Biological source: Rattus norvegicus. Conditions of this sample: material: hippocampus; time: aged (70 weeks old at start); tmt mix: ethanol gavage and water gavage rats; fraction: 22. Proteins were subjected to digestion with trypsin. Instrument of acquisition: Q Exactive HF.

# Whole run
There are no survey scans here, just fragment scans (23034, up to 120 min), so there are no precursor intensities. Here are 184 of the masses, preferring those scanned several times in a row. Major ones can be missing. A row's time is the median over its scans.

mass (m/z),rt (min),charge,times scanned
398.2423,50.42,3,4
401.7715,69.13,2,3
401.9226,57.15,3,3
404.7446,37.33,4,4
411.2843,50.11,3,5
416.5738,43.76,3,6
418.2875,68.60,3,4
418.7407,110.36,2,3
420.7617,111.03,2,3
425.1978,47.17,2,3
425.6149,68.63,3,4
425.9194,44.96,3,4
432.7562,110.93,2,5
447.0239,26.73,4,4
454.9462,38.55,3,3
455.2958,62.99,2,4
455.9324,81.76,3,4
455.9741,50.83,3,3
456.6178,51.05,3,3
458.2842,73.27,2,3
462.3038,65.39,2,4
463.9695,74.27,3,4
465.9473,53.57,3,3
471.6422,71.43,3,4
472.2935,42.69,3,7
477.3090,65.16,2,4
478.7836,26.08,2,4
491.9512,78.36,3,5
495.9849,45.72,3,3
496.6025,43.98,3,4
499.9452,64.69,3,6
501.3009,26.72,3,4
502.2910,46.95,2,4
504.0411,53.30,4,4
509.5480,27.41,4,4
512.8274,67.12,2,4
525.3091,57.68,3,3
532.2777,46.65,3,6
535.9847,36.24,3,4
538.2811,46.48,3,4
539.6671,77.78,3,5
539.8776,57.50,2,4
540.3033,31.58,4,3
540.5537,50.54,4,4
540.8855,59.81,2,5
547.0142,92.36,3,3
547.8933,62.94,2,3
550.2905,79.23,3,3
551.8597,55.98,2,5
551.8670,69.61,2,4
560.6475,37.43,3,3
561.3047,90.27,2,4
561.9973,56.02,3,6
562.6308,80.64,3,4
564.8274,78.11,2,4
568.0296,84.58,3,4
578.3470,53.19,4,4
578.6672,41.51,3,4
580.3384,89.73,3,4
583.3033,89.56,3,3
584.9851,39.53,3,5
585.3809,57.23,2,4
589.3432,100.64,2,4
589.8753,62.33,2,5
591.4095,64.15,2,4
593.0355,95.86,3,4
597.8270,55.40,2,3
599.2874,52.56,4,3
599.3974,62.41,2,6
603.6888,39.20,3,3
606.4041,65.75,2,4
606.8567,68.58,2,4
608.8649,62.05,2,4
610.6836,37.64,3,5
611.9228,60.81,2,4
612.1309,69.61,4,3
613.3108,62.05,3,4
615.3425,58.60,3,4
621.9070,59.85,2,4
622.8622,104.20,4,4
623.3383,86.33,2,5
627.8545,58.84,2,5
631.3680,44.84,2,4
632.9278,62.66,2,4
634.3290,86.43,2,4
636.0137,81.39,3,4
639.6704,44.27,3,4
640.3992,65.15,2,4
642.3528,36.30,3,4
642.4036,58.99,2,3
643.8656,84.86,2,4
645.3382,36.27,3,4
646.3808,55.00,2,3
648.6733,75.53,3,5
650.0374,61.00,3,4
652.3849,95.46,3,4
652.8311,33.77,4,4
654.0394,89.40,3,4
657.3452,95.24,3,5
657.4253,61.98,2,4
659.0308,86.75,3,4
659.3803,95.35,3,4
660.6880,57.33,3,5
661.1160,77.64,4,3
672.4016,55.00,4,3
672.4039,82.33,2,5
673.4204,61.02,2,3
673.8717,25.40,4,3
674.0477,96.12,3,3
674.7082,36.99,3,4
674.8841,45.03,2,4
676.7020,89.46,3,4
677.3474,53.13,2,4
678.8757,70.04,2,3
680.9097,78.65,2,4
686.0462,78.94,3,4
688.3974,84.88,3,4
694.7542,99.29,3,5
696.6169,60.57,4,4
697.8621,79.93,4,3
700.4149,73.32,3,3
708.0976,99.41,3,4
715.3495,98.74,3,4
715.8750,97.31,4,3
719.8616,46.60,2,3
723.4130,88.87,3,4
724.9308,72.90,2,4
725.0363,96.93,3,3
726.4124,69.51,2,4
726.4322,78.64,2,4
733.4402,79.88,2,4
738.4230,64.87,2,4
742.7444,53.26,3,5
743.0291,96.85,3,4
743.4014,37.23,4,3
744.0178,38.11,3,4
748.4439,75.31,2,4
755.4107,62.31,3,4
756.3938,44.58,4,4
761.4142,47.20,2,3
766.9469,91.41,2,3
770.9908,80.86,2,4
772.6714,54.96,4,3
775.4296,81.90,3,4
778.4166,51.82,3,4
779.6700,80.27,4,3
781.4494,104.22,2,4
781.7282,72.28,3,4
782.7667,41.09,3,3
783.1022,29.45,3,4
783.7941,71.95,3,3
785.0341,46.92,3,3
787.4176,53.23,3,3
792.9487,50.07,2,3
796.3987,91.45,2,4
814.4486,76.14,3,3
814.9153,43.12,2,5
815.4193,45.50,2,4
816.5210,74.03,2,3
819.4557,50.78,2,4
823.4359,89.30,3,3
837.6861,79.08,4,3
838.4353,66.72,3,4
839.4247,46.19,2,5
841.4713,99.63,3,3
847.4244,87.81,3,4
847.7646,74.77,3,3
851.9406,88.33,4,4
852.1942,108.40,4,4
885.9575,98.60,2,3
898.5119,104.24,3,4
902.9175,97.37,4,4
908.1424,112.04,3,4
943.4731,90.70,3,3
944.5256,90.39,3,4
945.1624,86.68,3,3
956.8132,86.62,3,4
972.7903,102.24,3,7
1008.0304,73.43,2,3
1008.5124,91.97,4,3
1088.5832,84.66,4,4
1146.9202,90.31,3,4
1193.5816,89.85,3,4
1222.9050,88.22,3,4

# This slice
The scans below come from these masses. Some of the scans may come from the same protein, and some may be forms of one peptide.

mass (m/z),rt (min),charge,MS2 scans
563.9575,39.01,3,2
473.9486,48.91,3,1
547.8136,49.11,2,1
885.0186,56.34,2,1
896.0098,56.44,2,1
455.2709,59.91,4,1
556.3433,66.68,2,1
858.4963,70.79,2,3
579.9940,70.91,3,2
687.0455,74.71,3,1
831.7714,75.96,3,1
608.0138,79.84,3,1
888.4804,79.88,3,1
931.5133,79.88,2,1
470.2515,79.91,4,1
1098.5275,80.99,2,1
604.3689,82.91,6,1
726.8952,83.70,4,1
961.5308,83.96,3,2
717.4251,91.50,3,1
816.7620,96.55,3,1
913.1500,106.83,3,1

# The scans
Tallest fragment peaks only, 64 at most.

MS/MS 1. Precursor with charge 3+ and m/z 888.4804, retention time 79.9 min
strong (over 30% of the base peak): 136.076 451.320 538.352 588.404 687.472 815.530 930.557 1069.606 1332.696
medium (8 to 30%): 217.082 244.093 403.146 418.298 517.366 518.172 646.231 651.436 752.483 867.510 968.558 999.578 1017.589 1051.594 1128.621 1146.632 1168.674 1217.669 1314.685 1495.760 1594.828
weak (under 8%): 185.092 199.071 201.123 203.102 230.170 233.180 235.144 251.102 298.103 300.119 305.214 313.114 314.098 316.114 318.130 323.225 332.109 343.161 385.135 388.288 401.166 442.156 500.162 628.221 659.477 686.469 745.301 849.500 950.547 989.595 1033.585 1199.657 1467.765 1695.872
Peak assignments: 451.32 (y1+ +K(tmtpro)); 538.35 (y2+ +S); 651.44 (y3+ +L); 752.48 (y4+ +T); 867.51 (y5+ +D); 968.56 (y6+ +T); 1069.61 (y7+ +T); 1168.67 (y8+ +V); 418.30 (b1+ +(tmtpro)-L); 517.37 (b2+ +V); 588.40 (b3+ +A); 687.47 (b4+ +V); 815.53 (b5+ +Q); 930.56 (b6+ +D); 1017.59 (b7+ +S); 1146.63 (b8+ +E); 1217.67 (b9+ +A); 1332.70 (b10+ +D); 1495.76 (b11+ +Y); 1594.83 (b12+ +V); 1695.87 (b13+ +T); 849.50 (y5-H2O+); 950.55 (y6-H2O+); 1051.59 (y7-H2O+); 999.58 (b7-H2O+); 1128.62 (b8-H2O+); 1199.66 (b9-H2O+); 1314.69 (b10-H2O+); 659.48 (a4+); 989.60 (a7+); 1467.77 (a11+); 185.09 (internal TT-H2O); 199.07 (internal SE-H2O); 201.12 (internal VT); 203.10 (internal TT); 217.08 (internal SE); 244.09 (internal QD); 298.10 (internal EAD-H2O); 300.12 (internal TTD-H2O); 314.10 (internal DSE-H2O); 316.11 (internal EAD); 318.13 (internal TTD); 332.11 (internal DSE); 343.16 (internal VQD); 403.15 (internal DSEA); 136.08 (Imm-Y); 305.21 (whole tag)
Match: (tmtpro)-LVAVQDSEADYVTTDTLSK(tmtpro) (prob. 99%)

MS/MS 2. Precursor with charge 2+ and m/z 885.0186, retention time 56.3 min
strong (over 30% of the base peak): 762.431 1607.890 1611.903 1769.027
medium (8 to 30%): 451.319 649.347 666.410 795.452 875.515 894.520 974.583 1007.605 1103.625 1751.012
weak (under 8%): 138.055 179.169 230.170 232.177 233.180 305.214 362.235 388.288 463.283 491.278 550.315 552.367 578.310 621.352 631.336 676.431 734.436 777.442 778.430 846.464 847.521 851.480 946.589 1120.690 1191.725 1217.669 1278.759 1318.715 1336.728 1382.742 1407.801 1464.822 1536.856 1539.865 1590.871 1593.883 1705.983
Peak assignments: 451.32 (y1+ +K(tmtpro)); 552.37 (y2+ +T); 666.41 (y3+ +N); 795.45 (y4+ +E); 894.52 (y5+ +V); 1007.61 (y6+ +L); 1120.69 (y7+ +I); 1191.73 (y8+ +A); 1278.76 (y9+ +S); 1407.80 (y10+ +E); 362.24 (b1+ +(tmtpro)-G); 491.28 (b2+ +E); 578.31 (b3+ +S); 649.35 (b4+ +A); 762.43 (b5+ +I); 875.52 (b6+ +L); 974.58 (b7+ +V); 1103.63 (b8+ +E); 1217.67 (b9+ +N); 1318.72 (b10+ +T); 777.44 (y4-H2O+); 778.43 (y4-NH3+); 631.34 (b4-H2O+); 463.28 (a2+); 550.32 (a3+); 621.35 (a4+); 734.44 (a5+); 847.52 (a6+); 946.59 (a7+); 1769.03 (p+); 305.21 (whole tag)
Match: (tmtpro)-GESAILVENTK(tmtpro) (prob. 99%)

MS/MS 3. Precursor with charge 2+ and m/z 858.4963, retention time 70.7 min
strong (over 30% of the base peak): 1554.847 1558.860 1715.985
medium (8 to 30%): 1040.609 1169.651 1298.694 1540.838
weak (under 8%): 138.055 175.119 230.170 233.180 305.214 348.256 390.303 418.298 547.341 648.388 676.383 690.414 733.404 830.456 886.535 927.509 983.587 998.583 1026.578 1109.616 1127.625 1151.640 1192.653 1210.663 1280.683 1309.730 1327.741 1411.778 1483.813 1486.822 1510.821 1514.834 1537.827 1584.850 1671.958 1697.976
Peak assignments: 175.12 (y1+ +R); 690.41 (y6+); 886.54 (y8+ +PV); 983.59 (y9+ +P); 1040.61 (y10+ +G); 1169.65 (y11+ +E); 1298.69 (y12+ +E); 418.30 (b1+ +(tmtpro)-L); 547.34 (b2+ +E); 676.38 (b3+ +E); 733.40 (b4+ +G); 830.46 (b5+ +P); 927.51 (b6+ +P); 1026.58 (b7+ +V); 1127.63 (b8+ +T); 1327.74 (b10+ +TV); 1151.64 (y11-H2O+); 1280.68 (y12-H2O+); 1109.62 (b8-H2O+); 1210.66 (b9-H2O+); 1309.73 (b10-H2O+); 390.30 (a1+); 648.39 (a3+); 998.58 (a7+); 1715.99 (p+); 305.21 (whole tag)
Match: (tmtpro)-LEEGPPVTTVLTR (prob. 99%)

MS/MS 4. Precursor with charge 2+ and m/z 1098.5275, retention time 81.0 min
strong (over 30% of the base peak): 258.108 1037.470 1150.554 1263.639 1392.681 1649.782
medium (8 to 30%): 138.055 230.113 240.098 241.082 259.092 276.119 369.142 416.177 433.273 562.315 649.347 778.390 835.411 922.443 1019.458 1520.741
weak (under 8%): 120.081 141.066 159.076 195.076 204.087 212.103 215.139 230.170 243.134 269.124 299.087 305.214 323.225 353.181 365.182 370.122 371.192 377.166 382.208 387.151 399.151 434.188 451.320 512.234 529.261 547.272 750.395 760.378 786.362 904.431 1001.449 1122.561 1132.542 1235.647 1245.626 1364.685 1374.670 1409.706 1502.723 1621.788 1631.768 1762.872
Peak assignments: 276.12 (y2+ +QE); 377.17 (y3+ +T); 434.19 (y4+ +G); 547.27 (y5+ +L); 433.27 (b1+ +(tmtpro)-Q); 562.32 (b2+ +E); 649.35 (b3+ +S); 778.39 (b4+ +E); 835.41 (b5+ +G); 922.44 (b6+ +S); 1037.47 (b7+ +D); 1150.55 (b8+ +L); 1263.64 (b9+ +L); 1392.68 (b10+ +E); 1520.74 (b11+ +Q); 1649.78 (b12+ +E); 1762.87 (b13+ +L); 258.11 (y2-H2O+); 259.09 (y2-NH3+); 416.18 (y4-H2O+); 529.26 (y5-H2O+); 786.36 (y7-H2O+); 760.38 (b4-H2O+); 904.43 (b6-H2O+); 1019.46 (b7-H2O+); 1132.54 (b8-H2O+); 1245.63 (b9-H2O+); 1374.67 (b10-H2O+); 1502.72 (b11-H2O+); 1631.77 (b12-H2O+); 750.40 (a4+); 1122.56 (a8+); 1235.65 (a9+); 1364.69 (a10+); 1621.79 (a12+); 141.07 (internal GT-H2O); 159.08 (internal GT); 212.10 (internal TQ-H2O); 215.14 (internal LE-CO); 230.11 (internal TQ); 243.13 (internal LE); 353.18 (internal LEQ-H2O); 369.14 (internal EQE-H2O); 371.19 (internal LEQ); 387.15 (internal EQE); 305.21 (whole tag)
Match: (tmtpro)-QESEGSDLLEQELGTQE (prob. 99%)

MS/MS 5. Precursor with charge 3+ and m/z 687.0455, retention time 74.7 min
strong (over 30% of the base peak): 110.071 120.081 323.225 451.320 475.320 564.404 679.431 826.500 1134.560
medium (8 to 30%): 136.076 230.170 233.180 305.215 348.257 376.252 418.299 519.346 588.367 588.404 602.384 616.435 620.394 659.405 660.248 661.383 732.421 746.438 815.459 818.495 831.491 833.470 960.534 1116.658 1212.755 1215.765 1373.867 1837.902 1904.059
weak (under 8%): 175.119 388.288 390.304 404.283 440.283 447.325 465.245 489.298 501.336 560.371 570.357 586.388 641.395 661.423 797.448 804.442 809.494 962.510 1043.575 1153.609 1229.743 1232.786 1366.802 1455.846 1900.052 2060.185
Peak assignments: 451.32 (y1+ +K(tmtpro)); 564.40 (y2+ +L); 679.43 (y3+ +D); 826.50 (y4+ +F); 376.25 (b1+ +(tmtpro)-A); 475.32 (b2+ +V); 659.41 (b4+ +PS); 746.44 (b5+ +S); 833.47 (b6+ +S); 962.51 (b7+ +E); 1134.56 (b9+ +GD); 661.42 (y3-H2O+); 641.40 (b4-H2O+); 815.46 (b6-H2O+); 348.26 (a1+); 447.33 (a2+); 120.08 (Imm-F); 305.22 (whole tag)
Match: (tmtpro)-AVPSSSEGDVFDLK(tmtpro) (prob. 99%)

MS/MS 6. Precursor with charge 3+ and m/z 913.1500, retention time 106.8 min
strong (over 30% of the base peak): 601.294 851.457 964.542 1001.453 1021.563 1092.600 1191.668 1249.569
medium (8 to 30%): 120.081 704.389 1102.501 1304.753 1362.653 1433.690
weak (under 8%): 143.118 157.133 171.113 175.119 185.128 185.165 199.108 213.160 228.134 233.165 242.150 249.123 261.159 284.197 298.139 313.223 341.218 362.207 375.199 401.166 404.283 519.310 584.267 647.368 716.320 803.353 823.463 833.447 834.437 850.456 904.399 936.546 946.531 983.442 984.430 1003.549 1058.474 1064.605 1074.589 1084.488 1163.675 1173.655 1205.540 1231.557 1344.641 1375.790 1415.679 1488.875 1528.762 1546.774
Peak assignments: 175.12 (y1+ +R); 375.20 (y3+ +AE); 601.29 (y5+ +PE); 716.32 (y6+ +D); 803.35 (y7+ +S); 904.40 (y8+ +T); 1001.45 (y9+ +P); 1102.50 (y10+ +T); 1249.57 (y11+ +F); 1362.65 (y12+ +L); 1433.69 (y13+ +A); 1546.77 (y14+ +I); 404.28 (b1+ +(tmtpro)-V); 519.31 (b2+ +D); 647.37 (b3+ +Q); 704.39 (b4+ +G); 851.46 (b5+ +F); 964.54 (b6+ +L); 1021.56 (b7+ +G); 1092.60 (b8+ +A); 1191.67 (b9+ +V); 1304.75 (b10+ +I); 1375.79 (b11+ +A); 1488.88 (b12+ +L); 584.27 (y5-NH3+); 983.44 (y9-H2O+); 984.43 (y9-NH3+); 1084.49 (y10-H2O+); 1231.56 (y11-H2O+); 1344.64 (y12-H2O+); 1415.68 (y13-H2O+); 1528.76 (y14-H2O+); 833.45 (b5-H2O+); 834.44 (b5-NH3+); 946.53 (b6-H2O+); 1003.55 (b7-H2O+); 1074.59 (b8-H2O+); 1173.66 (b9-H2O+); 823.46 (a5+); 936.55 (a6+); 1064.61 (a8+); 1163.68 (a9+); 143.12 (internal LG-CO); 157.13 (internal IA-CO); 171.11 (internal LG); 185.13 (internal IA); 185.17 (internal VI-CO); 199.11 (internal TP); 213.16 (internal VI); 228.13 (internal GAV); 233.17 (internal FL-CO); 242.15 (internal LGA); 249.12 (internal FT); 261.16 (internal FL); 284.20 (internal AVI); 298.14 (internal PEA); 341.22 (internal LGAV); 362.21 (internal LFT); 401.17 (internal PTSD); 120.08 (Imm-F)
Match: (tmtpro)-VDQGFLGAVIALFTPTSDPEAER (prob. 99%)

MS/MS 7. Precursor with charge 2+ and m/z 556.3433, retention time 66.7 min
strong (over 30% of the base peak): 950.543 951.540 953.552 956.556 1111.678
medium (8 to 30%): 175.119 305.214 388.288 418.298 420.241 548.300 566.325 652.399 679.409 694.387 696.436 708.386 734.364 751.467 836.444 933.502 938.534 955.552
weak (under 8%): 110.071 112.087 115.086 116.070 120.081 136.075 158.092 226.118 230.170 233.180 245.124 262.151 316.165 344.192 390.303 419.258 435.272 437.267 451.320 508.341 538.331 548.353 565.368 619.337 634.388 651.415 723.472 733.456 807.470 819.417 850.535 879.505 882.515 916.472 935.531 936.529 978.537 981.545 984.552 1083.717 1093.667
Peak assignments: 175.12 (y1+ +R); 262.15 (y2+ +S); 694.39 (y6+); 418.30 (b1+ +(tmtpro)-L); 565.37 (b2+ +F); 652.40 (b3+ +S); 751.47 (b4+ +V); 850.54 (b5+ +V); 158.09 (y1-NH3+); 245.12 (y2-NH3+); 344.19 (y3-NH3+); 634.39 (b3-H2O+); 733.46 (b4-H2O+); 390.30 (a1+); 723.47 (a4+); 1111.68 (p+); 112.09 (Imm-R-NH3); 120.08 (Imm-F); 305.21 (whole tag)
Match: (tmtpro)-LFSVVSR (prob. 99%)

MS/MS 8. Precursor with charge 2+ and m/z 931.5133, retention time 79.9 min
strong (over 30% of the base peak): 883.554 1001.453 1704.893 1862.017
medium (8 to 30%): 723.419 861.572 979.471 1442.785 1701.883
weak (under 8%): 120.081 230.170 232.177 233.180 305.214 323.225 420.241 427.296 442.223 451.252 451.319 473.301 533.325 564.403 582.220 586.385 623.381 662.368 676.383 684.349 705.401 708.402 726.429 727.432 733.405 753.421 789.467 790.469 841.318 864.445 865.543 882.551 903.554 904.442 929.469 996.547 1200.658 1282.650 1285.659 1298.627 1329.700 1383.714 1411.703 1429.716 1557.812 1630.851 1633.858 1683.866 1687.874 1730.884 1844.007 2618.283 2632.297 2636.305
Peak assignments: 451.32 (y1+ +K(tmtpro)); 564.40 (y2+ +L); 861.57 (y5+ +PSI); 1200.66 (y8+ +AMD(na)); 1329.70 (y9+ +E); 1442.79 (y10+ +I); 420.24 (b1+ +(tmtpro)-D); 533.33 (b2+ +I); 662.37 (b3+ +E); 733.41 (b4+ +A); 864.45 (b5+ +M); 1001.45 (b6+ +D(na)); 1298.63 (b9+ +PSI); 1411.70 (b10+ +L); 1383.71 (a10+); 1862.02 (p+); 305.21 (whole tag)
Match: (tmtpro)-DIEAMDPSILK(tmtpro) plus a sodium ion in place of a proton (+21.982 Da), site not determined (prob. 90%)

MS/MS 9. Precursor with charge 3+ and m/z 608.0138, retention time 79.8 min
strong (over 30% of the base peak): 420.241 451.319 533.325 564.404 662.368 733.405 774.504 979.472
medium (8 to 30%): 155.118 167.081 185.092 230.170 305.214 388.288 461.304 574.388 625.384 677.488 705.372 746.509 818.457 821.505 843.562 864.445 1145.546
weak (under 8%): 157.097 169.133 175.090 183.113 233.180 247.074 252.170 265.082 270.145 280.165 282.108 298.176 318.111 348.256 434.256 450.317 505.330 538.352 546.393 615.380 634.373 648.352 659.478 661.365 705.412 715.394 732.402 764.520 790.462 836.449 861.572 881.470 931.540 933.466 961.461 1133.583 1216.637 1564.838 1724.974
Against scan 8, this peptide measures about 39.99 Da lighter. The peaks in common include scan 8's b1+, b2+, b3+, b4+, b5+, y1+ and y2+.
Peak assignments: 451.32 (y1+ +K(tmtpro)); 564.40 (y2+ +L); 677.49 (y3+ +I); 746.51 (y4+ +S(-h2o)); 843.56 (y5+ +P); 420.24 (b1+ +(tmtpro)-D); 533.33 (b2+ +I); 662.37 (b3+ +E); 733.41 (b4+ +A); 864.45 (b5+ +M); 979.47 (b6+ +D); 1145.55 (b8+ +PS(-h2o)); 546.39 (y2-H2O+); 659.48 (y3-H2O+); 715.39 (b4-H2O+); 961.46 (b6-H2O+); 505.33 (a2+); 634.37 (a3+); 705.41 (a4+); 836.45 (a5+); 155.12 (internal S(-h2o)I-CO); 167.08 (internal PS(-h2o)); 183.11 (internal S(-h2o)I); 247.07 (internal MD); 280.17 (internal PS(-h2o)I); 282.11 (internal DPS(-h2o)); 318.11 (internal AMD); 305.21 (whole tag)
Match: (tmtpro)-DIEAMDPS(-h2o)ILK(tmtpro) (prob. 60%); (tmtpro)-DIEAMD(-h2o)PSILK(tmtpro) (prob. 25%)
The doubt is over which residue is modified.

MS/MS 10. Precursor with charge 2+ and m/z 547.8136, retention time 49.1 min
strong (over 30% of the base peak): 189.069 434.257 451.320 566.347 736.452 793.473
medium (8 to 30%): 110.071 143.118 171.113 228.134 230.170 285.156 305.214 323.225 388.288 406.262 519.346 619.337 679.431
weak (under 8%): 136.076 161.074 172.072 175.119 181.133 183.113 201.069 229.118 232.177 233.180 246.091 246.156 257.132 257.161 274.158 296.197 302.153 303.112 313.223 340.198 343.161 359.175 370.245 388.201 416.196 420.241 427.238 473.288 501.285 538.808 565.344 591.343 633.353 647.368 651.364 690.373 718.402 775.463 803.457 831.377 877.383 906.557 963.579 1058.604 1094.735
Peak assignments: 451.32 (y1+ +K(tmtpro)); 566.35 (y2+ +D); 679.43 (y3+ +L); 736.45 (y4+ +G); 793.47 (y5+ +G); 906.56 (y6+ +I); 963.58 (y7+ +G); 189.07 (b2+ +MG); 302.15 (b3+ +I); 359.18 (b4+ +G); 416.20 (b5+ +G); 775.46 (y5-H2O+); 473.29 (y7-H2O++); 161.07 (a2+); 274.16 (a3+); 388.20 (a5+); 538.81 (p-H2O++); 143.12 (internal GI-CO); 171.11 (internal GI); 228.13 (internal GIG); 229.12 (internal LD); 285.16 (internal GIGG); 343.16 (internal GGLD); 305.21 (whole tag)
Match: MGIGGLDK(tmtpro) (prob. 99%)

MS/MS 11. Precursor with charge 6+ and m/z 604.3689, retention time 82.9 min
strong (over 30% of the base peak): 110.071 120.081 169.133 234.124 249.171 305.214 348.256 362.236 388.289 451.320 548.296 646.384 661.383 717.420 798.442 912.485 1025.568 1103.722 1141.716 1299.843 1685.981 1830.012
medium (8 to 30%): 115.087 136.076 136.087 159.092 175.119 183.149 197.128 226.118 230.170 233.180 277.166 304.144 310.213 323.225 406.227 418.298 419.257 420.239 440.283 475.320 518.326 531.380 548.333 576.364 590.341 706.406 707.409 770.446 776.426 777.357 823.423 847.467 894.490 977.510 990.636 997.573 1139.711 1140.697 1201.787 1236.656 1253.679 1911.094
Peak assignments: 175.12 (y1+ +R); 990.64 (y6+); 1103.72 (y7+ +L); 1299.84 (y9+ +PV); 419.26 (b1+ +(tmtpro)-N); 548.30 (b2+ +E); 661.38 (b3+ +L); 798.44 (b4+ +H); 912.49 (b5+ +N); 1025.57 (b6+ +L); 1253.68 (b8+ +LD); 1685.98 (b9+ +K(tmtpro)); 1911.09 (b11+ +PQ); 1236.66 (b8-NH3+); 770.45 (a4+); 997.57 (a6+); 310.21 (internal IPV); 110.07 (Imm-H); 305.21 (whole tag)
Match: (tmtpro)-NELHNLLDK(tmtpro)PQLQGIPVLVLGNK(tmtpro)R (prob. 99%)

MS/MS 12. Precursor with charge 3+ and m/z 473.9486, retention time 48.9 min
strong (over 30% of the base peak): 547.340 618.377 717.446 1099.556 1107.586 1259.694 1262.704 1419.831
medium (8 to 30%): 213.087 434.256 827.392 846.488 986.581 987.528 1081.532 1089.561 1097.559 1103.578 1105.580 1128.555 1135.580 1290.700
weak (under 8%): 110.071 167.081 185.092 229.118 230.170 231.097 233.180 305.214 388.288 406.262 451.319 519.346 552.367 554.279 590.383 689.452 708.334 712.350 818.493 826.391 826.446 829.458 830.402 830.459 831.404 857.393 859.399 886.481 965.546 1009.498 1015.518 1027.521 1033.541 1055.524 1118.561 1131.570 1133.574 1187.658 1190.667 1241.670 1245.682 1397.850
Peak assignments: 451.32 (y1+ +K(tmtpro)); 552.37 (y2+ +T); 986.58 (y6+); 434.26 (b1+ +(tmtpro)-E); 547.34 (b2+ +L); 618.38 (b3+ +A); 717.45 (b4+ +V); 406.26 (a1+); 519.35 (a2+); 590.38 (a3+); 689.45 (a4+); 1419.83 (p+); 305.21 (whole tag)
Match: (tmtpro)-ELAVETK(tmtpro), carrying a sodium ion in place of a proton (+21.982 Da) at an undetermined site (prob. 90%)

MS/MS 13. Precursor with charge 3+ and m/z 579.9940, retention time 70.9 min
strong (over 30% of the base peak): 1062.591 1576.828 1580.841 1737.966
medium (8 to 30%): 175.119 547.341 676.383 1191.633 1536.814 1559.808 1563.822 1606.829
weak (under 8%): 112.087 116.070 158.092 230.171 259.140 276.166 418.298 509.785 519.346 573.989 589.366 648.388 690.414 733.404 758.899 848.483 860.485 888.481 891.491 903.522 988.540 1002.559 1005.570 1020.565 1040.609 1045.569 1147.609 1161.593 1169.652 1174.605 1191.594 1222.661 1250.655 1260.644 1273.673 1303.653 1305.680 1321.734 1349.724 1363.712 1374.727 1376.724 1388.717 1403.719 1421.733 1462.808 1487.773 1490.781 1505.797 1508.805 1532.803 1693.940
Peak assignments: no assignments
Match: unassigned

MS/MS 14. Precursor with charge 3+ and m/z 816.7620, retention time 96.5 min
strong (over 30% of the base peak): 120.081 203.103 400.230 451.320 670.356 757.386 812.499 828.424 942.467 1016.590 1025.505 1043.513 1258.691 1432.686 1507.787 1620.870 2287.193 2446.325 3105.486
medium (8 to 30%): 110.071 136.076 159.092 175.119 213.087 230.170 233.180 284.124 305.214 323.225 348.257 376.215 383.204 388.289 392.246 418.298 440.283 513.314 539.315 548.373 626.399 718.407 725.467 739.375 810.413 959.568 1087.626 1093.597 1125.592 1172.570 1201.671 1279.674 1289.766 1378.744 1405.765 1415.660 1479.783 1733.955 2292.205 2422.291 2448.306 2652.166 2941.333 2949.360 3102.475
Peak assignments: 175.12 (y1+ +R); 400.23 (y4+ +PGA); 513.31 (y5+ +L); 626.40 (y6+ +L); 725.47 (y7+ +V); 812.50 (y8+ +S); 959.57 (y9+ +F); 1016.59 (y10+ +G); 1087.63 (y11+ +A); 1201.67 (y12+ +N); 1258.69 (y13+ +G); 1405.77 (y14+ +F); 392.25 (b1+ +(tmtpro)-S); 539.32 (b2+ +F); 670.36 (b3+ +M); 757.39 (b4+ +S); 828.42 (b5+ +A); 942.47 (b6+ +N); 1043.51 (b7+ +T); 1432.69 (b11+); 383.20 (y4-NH3+); 739.38 (b4-H2O+); 810.41 (b5-H2O+); 1025.51 (b7-H2O+); 1172.57 (b8-H2O+); 1415.66 (b11-NH3+); 120.08 (Imm-F); 305.21 (whole tag)
Match: (tmtpro)-SFMSANTFGNAGFSVLLPGAR (prob. 99%)

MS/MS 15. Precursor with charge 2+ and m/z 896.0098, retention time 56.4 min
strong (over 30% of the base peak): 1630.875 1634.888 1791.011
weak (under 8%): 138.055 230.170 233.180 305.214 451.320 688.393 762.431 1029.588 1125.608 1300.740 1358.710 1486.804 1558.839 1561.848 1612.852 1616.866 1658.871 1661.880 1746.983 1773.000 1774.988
Peak assignments: 451.32 (y1+ +K(tmtpro)); 1029.59 (y6+); 1300.74 (y9+ +SAI); 762.43 (b5+); 1125.61 (b8+ +LVE(na)); 1791.01 (p+); 305.21 (whole tag)
Match: (tmtpro)-GESAILVENTK(tmtpro) plus a sodium ion in place of a proton (+21.982 Da), site not determined (prob. 40%)

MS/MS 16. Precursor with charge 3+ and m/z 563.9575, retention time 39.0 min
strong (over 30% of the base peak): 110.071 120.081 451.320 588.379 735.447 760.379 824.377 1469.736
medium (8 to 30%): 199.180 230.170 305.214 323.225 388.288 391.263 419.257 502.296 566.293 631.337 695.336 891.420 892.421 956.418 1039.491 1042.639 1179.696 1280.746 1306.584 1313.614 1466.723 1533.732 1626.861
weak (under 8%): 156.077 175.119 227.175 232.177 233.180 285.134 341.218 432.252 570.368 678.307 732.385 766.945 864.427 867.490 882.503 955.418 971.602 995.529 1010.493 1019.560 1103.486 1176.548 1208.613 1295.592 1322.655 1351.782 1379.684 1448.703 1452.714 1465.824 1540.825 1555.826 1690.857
Peak assignments: 451.32 (y1+ +K(tmtpro)); 588.38 (y2+ +H); 735.45 (y3+ +F); 995.53 (y5+ +EM); 419.26 (b1+ +(tmtpro)-N); 566.29 (b2+ +M(ox)); 695.34 (b3+ +E); 824.38 (b4+ +E); 955.42 (b5+ +M); 570.37 (y2-H2O+); 502.30 (b2-CH4SO+); 631.34 (b3-CH4SO+); 678.31 (b3-NH3+); 760.38 (b4-CH4SO+); 891.42 (b5-CH4SO+); 391.26 (a1+); 285.13 (internal FH); 110.07 (Imm-H); 120.08 (Imm-F); 305.21 (whole tag)
Match: (tmtpro)-NM(ox)EEMFHK(tmtpro) (prob. 99%)

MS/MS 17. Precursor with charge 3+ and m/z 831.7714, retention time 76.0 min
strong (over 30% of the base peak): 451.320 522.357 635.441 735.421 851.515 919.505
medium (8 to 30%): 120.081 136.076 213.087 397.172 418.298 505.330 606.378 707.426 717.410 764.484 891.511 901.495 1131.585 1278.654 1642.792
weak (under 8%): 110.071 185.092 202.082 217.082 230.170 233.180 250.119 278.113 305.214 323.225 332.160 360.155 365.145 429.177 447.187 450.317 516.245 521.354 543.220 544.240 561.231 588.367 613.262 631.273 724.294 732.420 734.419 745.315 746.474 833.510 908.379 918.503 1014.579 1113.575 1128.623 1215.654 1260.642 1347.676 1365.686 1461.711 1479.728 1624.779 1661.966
Peak assignments: 451.32 (y1+ +K(tmtpro)); 522.36 (y2+ +A); 635.44 (y3+ +I); 764.48 (y4+ +E); 851.52 (y5+ +S); 1014.58 (y6+ +Y); 1128.62 (y7+ +N); 1215.65 (y8+ +S); 418.30 (b1+ +(tmtpro)-L); 505.33 (b2+ +S); 606.38 (b3+ +T); 735.42 (b4+ +E); 919.51 (b6+ +PS); 1131.59 (b8+ +PD); 1278.65 (b9+ +F); 1365.69 (b10+ +S); 1479.73 (b11+ +N); 1642.79 (b12+ +Y); 746.47 (y4-H2O+); 833.51 (y5-H2O+); 588.37 (b3-H2O+); 717.41 (b4-H2O+); 901.50 (b6-H2O+); 1113.58 (b8-H2O+); 1260.64 (b9-H2O+); 1347.68 (b10-H2O+); 1461.71 (b11-H2O+); 1624.78 (b12-H2O+); 707.43 (a4+); 891.51 (a6+); 185.09 (internal PS); 202.08 (internal SN); 213.09 (internal PD); 217.08 (internal SE); 250.12 (internal NY-CO); 278.11 (internal NY); 360.16 (internal PDF); 365.15 (internal SNY); 397.17 (internal PSPD); 447.19 (internal SPDF); 544.24 (internal PSPDF); 561.23 (internal PDFSN); 631.27 (internal PSPDFS); 724.29 (internal PDFSNY); 120.08 (Imm-F); 136.08 (Imm-Y); 305.21 (whole tag)
Match: (tmtpro)-LSTEPSPDFSNYSEIAK(tmtpro) (prob. 99%)

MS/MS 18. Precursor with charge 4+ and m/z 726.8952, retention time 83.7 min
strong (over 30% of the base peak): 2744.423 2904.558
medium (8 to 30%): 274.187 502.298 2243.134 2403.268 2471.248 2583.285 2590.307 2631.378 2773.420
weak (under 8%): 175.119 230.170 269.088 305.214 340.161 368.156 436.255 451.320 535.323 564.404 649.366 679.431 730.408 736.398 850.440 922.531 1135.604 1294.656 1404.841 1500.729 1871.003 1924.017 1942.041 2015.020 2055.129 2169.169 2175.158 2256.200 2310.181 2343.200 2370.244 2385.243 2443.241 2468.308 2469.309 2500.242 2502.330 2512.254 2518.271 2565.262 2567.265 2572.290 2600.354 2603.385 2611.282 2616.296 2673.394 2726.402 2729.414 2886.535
Peak assignments: 175.12 (y1+ +R); 274.19 (y2+ +V); 502.30 (y4+ +VE); 730.41 (y6+ +ID); 1404.84 (y9+ +LK(tmtpro)E); 1871.00 (y13+); 1942.04 (y14+ +A); 2055.13 (y15+ +L); 2169.17 (y16+ +N); 2256.20 (y17+ +S); 2370.24 (y18+ +N); 2469.31 (y19+ +V); 436.26 (b1+ +(tmtpro)-M); 535.32 (b2+ +V); 649.37 (b3+ +N); 736.40 (b4+ +S); 850.44 (b5+ +N); 1500.73 (b11+); 2175.16 (b14+ +LK(tmtpro)E); 2403.27 (b16+ +ID); 2502.33 (b17+ +V); 2631.38 (b18+ +E); 1924.02 (y14-H2O+); 2385.24 (b16-H2O+); 2603.39 (a18+); 2904.56 (p+); 305.21 (whole tag)
Match: (tmtpro)-MVNSNLASVEELK(tmtpro)EIDVEVR plus a sodium ion in place of a proton (+21.982 Da), site not determined (prob. 90%)

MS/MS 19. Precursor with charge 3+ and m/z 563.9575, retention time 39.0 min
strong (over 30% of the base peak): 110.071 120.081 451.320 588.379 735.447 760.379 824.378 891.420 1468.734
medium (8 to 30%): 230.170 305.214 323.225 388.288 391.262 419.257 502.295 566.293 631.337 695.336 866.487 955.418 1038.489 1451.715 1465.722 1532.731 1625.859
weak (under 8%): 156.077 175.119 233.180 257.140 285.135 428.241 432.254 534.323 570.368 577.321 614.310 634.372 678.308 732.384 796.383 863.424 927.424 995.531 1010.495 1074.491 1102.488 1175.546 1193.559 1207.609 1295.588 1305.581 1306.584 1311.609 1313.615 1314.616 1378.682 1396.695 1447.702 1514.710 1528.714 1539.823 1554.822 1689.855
The same precursor as scan 16 and at about the same time. The peaks in common include scan 16's b2+, b3+, b4+, b5+, y1+, y2+, y3+ and y5+.
Peak assignments: 451.32 (y1+ +K(tmtpro)); 588.38 (y2+ +H); 735.45 (y3+ +F); 866.49 (y4+ +M); 995.53 (y5+ +E); 419.26 (b1+ +(tmtpro)-N); 566.29 (b2+ +M(ox)); 695.34 (b3+ +E); 824.38 (b4+ +E); 955.42 (b5+ +M); 1102.49 (b6+ +F); 570.37 (y2-H2O+); 1207.61 (y7-CH4SO+); 502.30 (b2-CH4SO+); 631.34 (b3-CH4SO+); 678.31 (b3-NH3+); 760.38 (b4-CH4SO+); 891.42 (b5-CH4SO+); 1038.49 (b6-CH4SO+); 1175.55 (b7-CH4SO+); 391.26 (a1+); 796.38 (a4+); 927.42 (a5+); 1074.49 (a6+); 1689.86 (p+); 257.14 (internal FH-CO); 285.14 (internal FH); 110.07 (Imm-H); 120.08 (Imm-F); 305.21 (whole tag)
Match: (tmtpro)-NM(ox)EEMFHK(tmtpro) (prob. 99%)

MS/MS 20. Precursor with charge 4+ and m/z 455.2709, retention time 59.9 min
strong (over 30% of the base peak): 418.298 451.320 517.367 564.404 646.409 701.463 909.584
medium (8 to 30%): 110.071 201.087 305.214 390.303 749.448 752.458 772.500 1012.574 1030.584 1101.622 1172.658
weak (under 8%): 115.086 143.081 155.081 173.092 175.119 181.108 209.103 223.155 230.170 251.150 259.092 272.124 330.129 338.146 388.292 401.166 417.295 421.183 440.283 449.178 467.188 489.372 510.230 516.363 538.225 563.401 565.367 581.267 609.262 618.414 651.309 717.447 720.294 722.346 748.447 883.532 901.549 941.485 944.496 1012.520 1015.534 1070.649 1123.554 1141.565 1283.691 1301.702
Peak assignments: 451.32 (y1+ +K(tmtpro)); 564.40 (y2+ +L); 701.46 (y3+ +H); 772.50 (y4+ +A); 901.55 (y5+ +E); 1030.58 (y6+ +E); 1101.62 (y7+ +A); 1172.66 (y8+ +A); 1301.70 (y9+ +E); 418.30 (b1+ +(tmtpro)-L); 517.37 (b2+ +V); 646.41 (b3+ +E); 717.45 (b4+ +A); 883.53 (y5-H2O+); 1012.57 (y6-H2O+); 1283.69 (y9-H2O+); 390.30 (a1+); 489.37 (a2+); 618.41 (a3+); 115.09 (internal AA-CO); 143.08 (internal AA); 173.09 (internal EA-CO); 181.11 (internal AH-CO); 201.09 (internal EA); 209.10 (internal AH); 223.16 (internal HL-CO); 251.15 (internal HL); 259.09 (internal EE); 272.12 (internal EAA); 330.13 (internal AEE); 338.15 (internal EAH); 401.17 (internal EAAE); 467.19 (internal EEAH); 110.07 (Imm-H); 305.21 (whole tag)
Match: (tmtpro)-LVEAAEEAHLK(tmtpro) (prob. 99%)

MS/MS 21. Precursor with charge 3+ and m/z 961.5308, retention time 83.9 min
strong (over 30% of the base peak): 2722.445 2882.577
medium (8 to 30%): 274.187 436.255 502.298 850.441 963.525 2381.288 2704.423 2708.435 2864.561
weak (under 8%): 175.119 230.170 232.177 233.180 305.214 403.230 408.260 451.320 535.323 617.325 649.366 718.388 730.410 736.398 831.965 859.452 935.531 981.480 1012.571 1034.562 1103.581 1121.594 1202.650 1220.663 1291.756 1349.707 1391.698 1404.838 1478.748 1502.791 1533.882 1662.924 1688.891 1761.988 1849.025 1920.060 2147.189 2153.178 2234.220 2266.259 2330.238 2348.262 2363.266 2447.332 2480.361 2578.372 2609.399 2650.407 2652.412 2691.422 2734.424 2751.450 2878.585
Against scan 18, the neutral mass is about 21.98 Da lighter. The peaks in common include that scan's b3+, b4+, b5+, y1+, y2+, y4+, y6+ and y9+. Moved by the same mass: scan 18's b11+ to 1478.75, b14+ to 2153.18, b16+ to 2381.29, b17+ to 2480.36, b18+ to 2609.40.
Peak assignments: 175.12 (y1+ +R); 274.19 (y2+ +V); 403.23 (y3+ +E); 502.30 (y4+ +V); 617.33 (y5+ +D); 730.41 (y6+ +I); 859.45 (y7+ +E); 1291.76 (y8+ +K(tmtpro)); 1404.84 (y9+ +L); 1533.88 (y10+ +E); 1662.92 (y11+ +E); 831.97 (y11++); 1761.99 (y12+ +V); 1849.03 (y13+ +S); 1920.06 (y14+ +A); 2147.19 (y16+ +NL); 2234.22 (y17+ +S); 2348.26 (y18+ +N); 2447.33 (y19+ +V); 436.26 (b1+ +(tmtpro)-M); 535.32 (b2+ +V); 649.37 (b3+ +N); 736.40 (b4+ +S); 850.44 (b5+ +N); 963.53 (b6+ +L); 1034.56 (b7+ +A); 1121.59 (b8+ +S); 1220.66 (b9+ +V); 1349.71 (b10+ +E); 1478.75 (b11+ +E); 1012.57 (b13++ +LK(tmtpro)); 2153.18 (b14+ +E); 2266.26 (b15+ +I); 2381.29 (b16+ +D); 2480.36 (b17+ +V); 2609.40 (b18+ +E); 2330.24 (y18-H2O+); 718.39 (b4-H2O+); 1103.58 (b8-H2O+); 1202.65 (b9-H2O+); 2363.27 (b16-H2O+); 2691.42 (b19-NH3+); 408.26 (a1+); 935.53 (a6+); 2882.58 (p+); 305.21 (whole tag)
Match: (tmtpro)-MVNSNLASVEELK(tmtpro)EIDVEVR (prob. 99%)

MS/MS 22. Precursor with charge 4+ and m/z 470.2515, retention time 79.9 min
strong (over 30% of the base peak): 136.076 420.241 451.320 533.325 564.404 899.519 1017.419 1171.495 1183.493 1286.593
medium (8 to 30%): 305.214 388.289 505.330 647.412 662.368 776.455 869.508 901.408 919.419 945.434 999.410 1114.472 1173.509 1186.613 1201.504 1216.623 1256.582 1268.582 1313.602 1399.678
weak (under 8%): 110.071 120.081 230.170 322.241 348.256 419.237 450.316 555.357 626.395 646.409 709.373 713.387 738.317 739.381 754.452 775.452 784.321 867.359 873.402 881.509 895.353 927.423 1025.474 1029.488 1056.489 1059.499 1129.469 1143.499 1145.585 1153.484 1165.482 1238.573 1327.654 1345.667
Against scan 8, the neutral mass is about 15.96 Da heavier. The peaks in common include scan 8's b1+, b2+, b3+, y1+ and y2+. Moved by the same mass: that scan's b6+ to 1017.42, y8+ to 1216.62, y9+ to 1345.67.
Peak assignments: 451.32 (y1+ +K(tmtpro)); 564.40 (y2+ +L); 1145.59 (y7+); 1216.62 (y8+ +A); 1345.67 (y9+ +E); 420.24 (b1+ +(tmtpro)-D); 533.33 (b2+ +I); 662.37 (b3+ +E); 1017.42 (b6+ +AMD(ca)); 1114.47 (b7+ +P); 1201.50 (b8+ +S); 1327.65 (y9-H2O+); 999.41 (b6-H2O+); 1183.49 (b8-H2O+); 505.33 (a2+); 1173.51 (a8+); 305.21 (whole tag)
Match: (tmtpro)-DIEAMDPSILK(tmtpro) with a calcium ion in place of two protons (+37.947 Da) (unlocalised) (prob. 90%)

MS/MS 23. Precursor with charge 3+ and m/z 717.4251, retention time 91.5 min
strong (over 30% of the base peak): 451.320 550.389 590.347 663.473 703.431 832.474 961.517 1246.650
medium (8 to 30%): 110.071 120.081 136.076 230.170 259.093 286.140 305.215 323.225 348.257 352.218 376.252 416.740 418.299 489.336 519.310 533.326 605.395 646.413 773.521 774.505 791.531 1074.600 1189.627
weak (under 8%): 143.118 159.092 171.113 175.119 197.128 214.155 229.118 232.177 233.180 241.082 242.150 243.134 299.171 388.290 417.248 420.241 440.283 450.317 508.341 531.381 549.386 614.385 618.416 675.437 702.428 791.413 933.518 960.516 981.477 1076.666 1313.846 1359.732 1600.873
Peak assignments: 451.32 (y1+ +K(tmtpro)); 550.39 (y2+ +V); 663.47 (y3+ +L); 791.53 (y4+ +Q); 1076.67 (y7+ +DGL); 420.24 (b1+ +(tmtpro)-D); 519.31 (b2+ +V); 590.35 (b3+ +A); 703.43 (b4+ +I); 832.47 (b5+ +E); 961.52 (b6+ +E); 1074.60 (b7+ +I); 1189.63 (b8+ +D); 1246.65 (b9+ +G); 1359.73 (b10+ +L); 1600.87 (b12+ +QL); 773.52 (y4-H2O+); 774.51 (y4-NH3+); 675.44 (a4+); 933.52 (a6+); 143.12 (internal VA-CO); 171.11 (internal VA); 214.16 (internal LQ-CO); 229.12 (internal ID); 241.08 (internal EE-H2O); 242.15 (internal LQ); 243.13 (internal IE); 259.09 (internal EE); 286.14 (internal IDG); 299.17 (internal GLQ); 305.22 (whole tag)
Match: (tmtpro)-DVAIEEIDGLQLVK(tmtpro) (prob. 99%)

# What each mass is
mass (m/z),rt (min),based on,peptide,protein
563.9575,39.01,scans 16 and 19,(tmtpro)-NM(ox)EEMFHK(tmtpro),Cacna2d3
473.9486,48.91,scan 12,"(tmtpro)-ELAVETK(tmtpro) and a sodium ion in place of a proton (+21.982 Da), position not fixed by the fragments",Nsf
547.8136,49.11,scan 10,MGIGGLDK(tmtpro),Nsf
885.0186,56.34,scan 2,(tmtpro)-GESAILVENTK(tmtpro),Rtn4
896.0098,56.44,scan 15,(tmtpro)-GESAILVENTK(tmtpro) with a sodium ion in place of a proton (+21.982 Da); the site is not settled (only a guess),"Rtn4, if the peptide is right"
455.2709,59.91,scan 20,(tmtpro)-LVEAAEEAHLK(tmtpro),Cacna2d3
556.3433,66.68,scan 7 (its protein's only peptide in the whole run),(tmtpro)-LFSVVSR,Trpv2 (rests on one peptide)
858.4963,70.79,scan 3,(tmtpro)-LEEGPPVTTVLTR,Pdha1
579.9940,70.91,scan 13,no label,-
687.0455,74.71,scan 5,(tmtpro)-AVPSSSEGDVFDLK(tmtpro),Vps13c
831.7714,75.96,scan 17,(tmtpro)-LSTEPSPDFSNYSEIAK(tmtpro),Rtn4
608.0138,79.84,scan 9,(tmtpro)-DIEAMDPS(-h2o)ILK(tmtpro) (site uncertain),Nsf
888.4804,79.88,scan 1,(tmtpro)-LVAVQDSEADYVTTDTLSK(tmtpro),Rtn4
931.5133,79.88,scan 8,"(tmtpro)-DIEAMDPSILK(tmtpro) plus a sodium ion in place of a proton (+21.982 Da), site not determined",Nsf
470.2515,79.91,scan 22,"(tmtpro)-DIEAMDPSILK(tmtpro) plus a calcium ion in place of two protons (+37.947 Da), site not determined",Nsf
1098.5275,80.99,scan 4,(tmtpro)-QESEGSDLLEQELGTQE,Vps13c
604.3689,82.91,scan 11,(tmtpro)-NELHNLLDK(tmtpro)PQLQGIPVLVLGNK(tmtpro)R,Arl8b
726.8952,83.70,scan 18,(tmtpro)-MVNSNLASVEELK(tmtpro)EIDVEVR + a sodium ion in place of a proton (+21.982 Da) (site open),Pdha1
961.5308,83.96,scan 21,(tmtpro)-MVNSNLASVEELK(tmtpro)EIDVEVR,Pdha1
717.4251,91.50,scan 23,(tmtpro)-DVAIEEIDGLQLVK(tmtpro),Cacna2d3
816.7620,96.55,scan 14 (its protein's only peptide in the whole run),(tmtpro)-SFMSANTFGNAGFSVLLPGAR,Asphd1 (rests on one peptide)
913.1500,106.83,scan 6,(tmtpro)-VDQGFLGAVIALFTPTSDPEAER,Vps13c

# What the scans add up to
- Scans 1, 2 and 17: 3 peptides of Reticulon-4 (Rtn4, Q9JK11). These scans cover residues 298-308, 496-514 and 684-700 of its 1163 residues. Scan 15 may belong here too.
- Scans 3, 18 and 21: 2 peptides of Pyruvate dehydrogenase E1 component subunit alpha, somatic form, mitochondrial (Pdha1, P26284). These scans cover residues 46-58 and 324-343 of its 390 residues.
- Scans 4, 5 and 6: 3 peptides of Vacuolar protein sorting 13 homolog C (Vps13c, A0A8I5ZYI1). These scans cover residues 1583-1596, 3266-3288 and 3606-3622 of its 3622 residues.
- Scans 8, 9, 10, 12 and 22: 3 peptides of Vesicle-fusing ATPase (Nsf, Q9QUL6). These scans cover residues 151-161, 218-225 and 428-434 of its 744 residues.
- Scans 16, 19, 20 and 23: 3 peptides of Voltage-dependent calcium channel subunit alpha-2/delta-3 (Cacna2d3, Q8CFG5). These scans cover residues 76-89, 94-101 and 109-119 of its 1085 residues.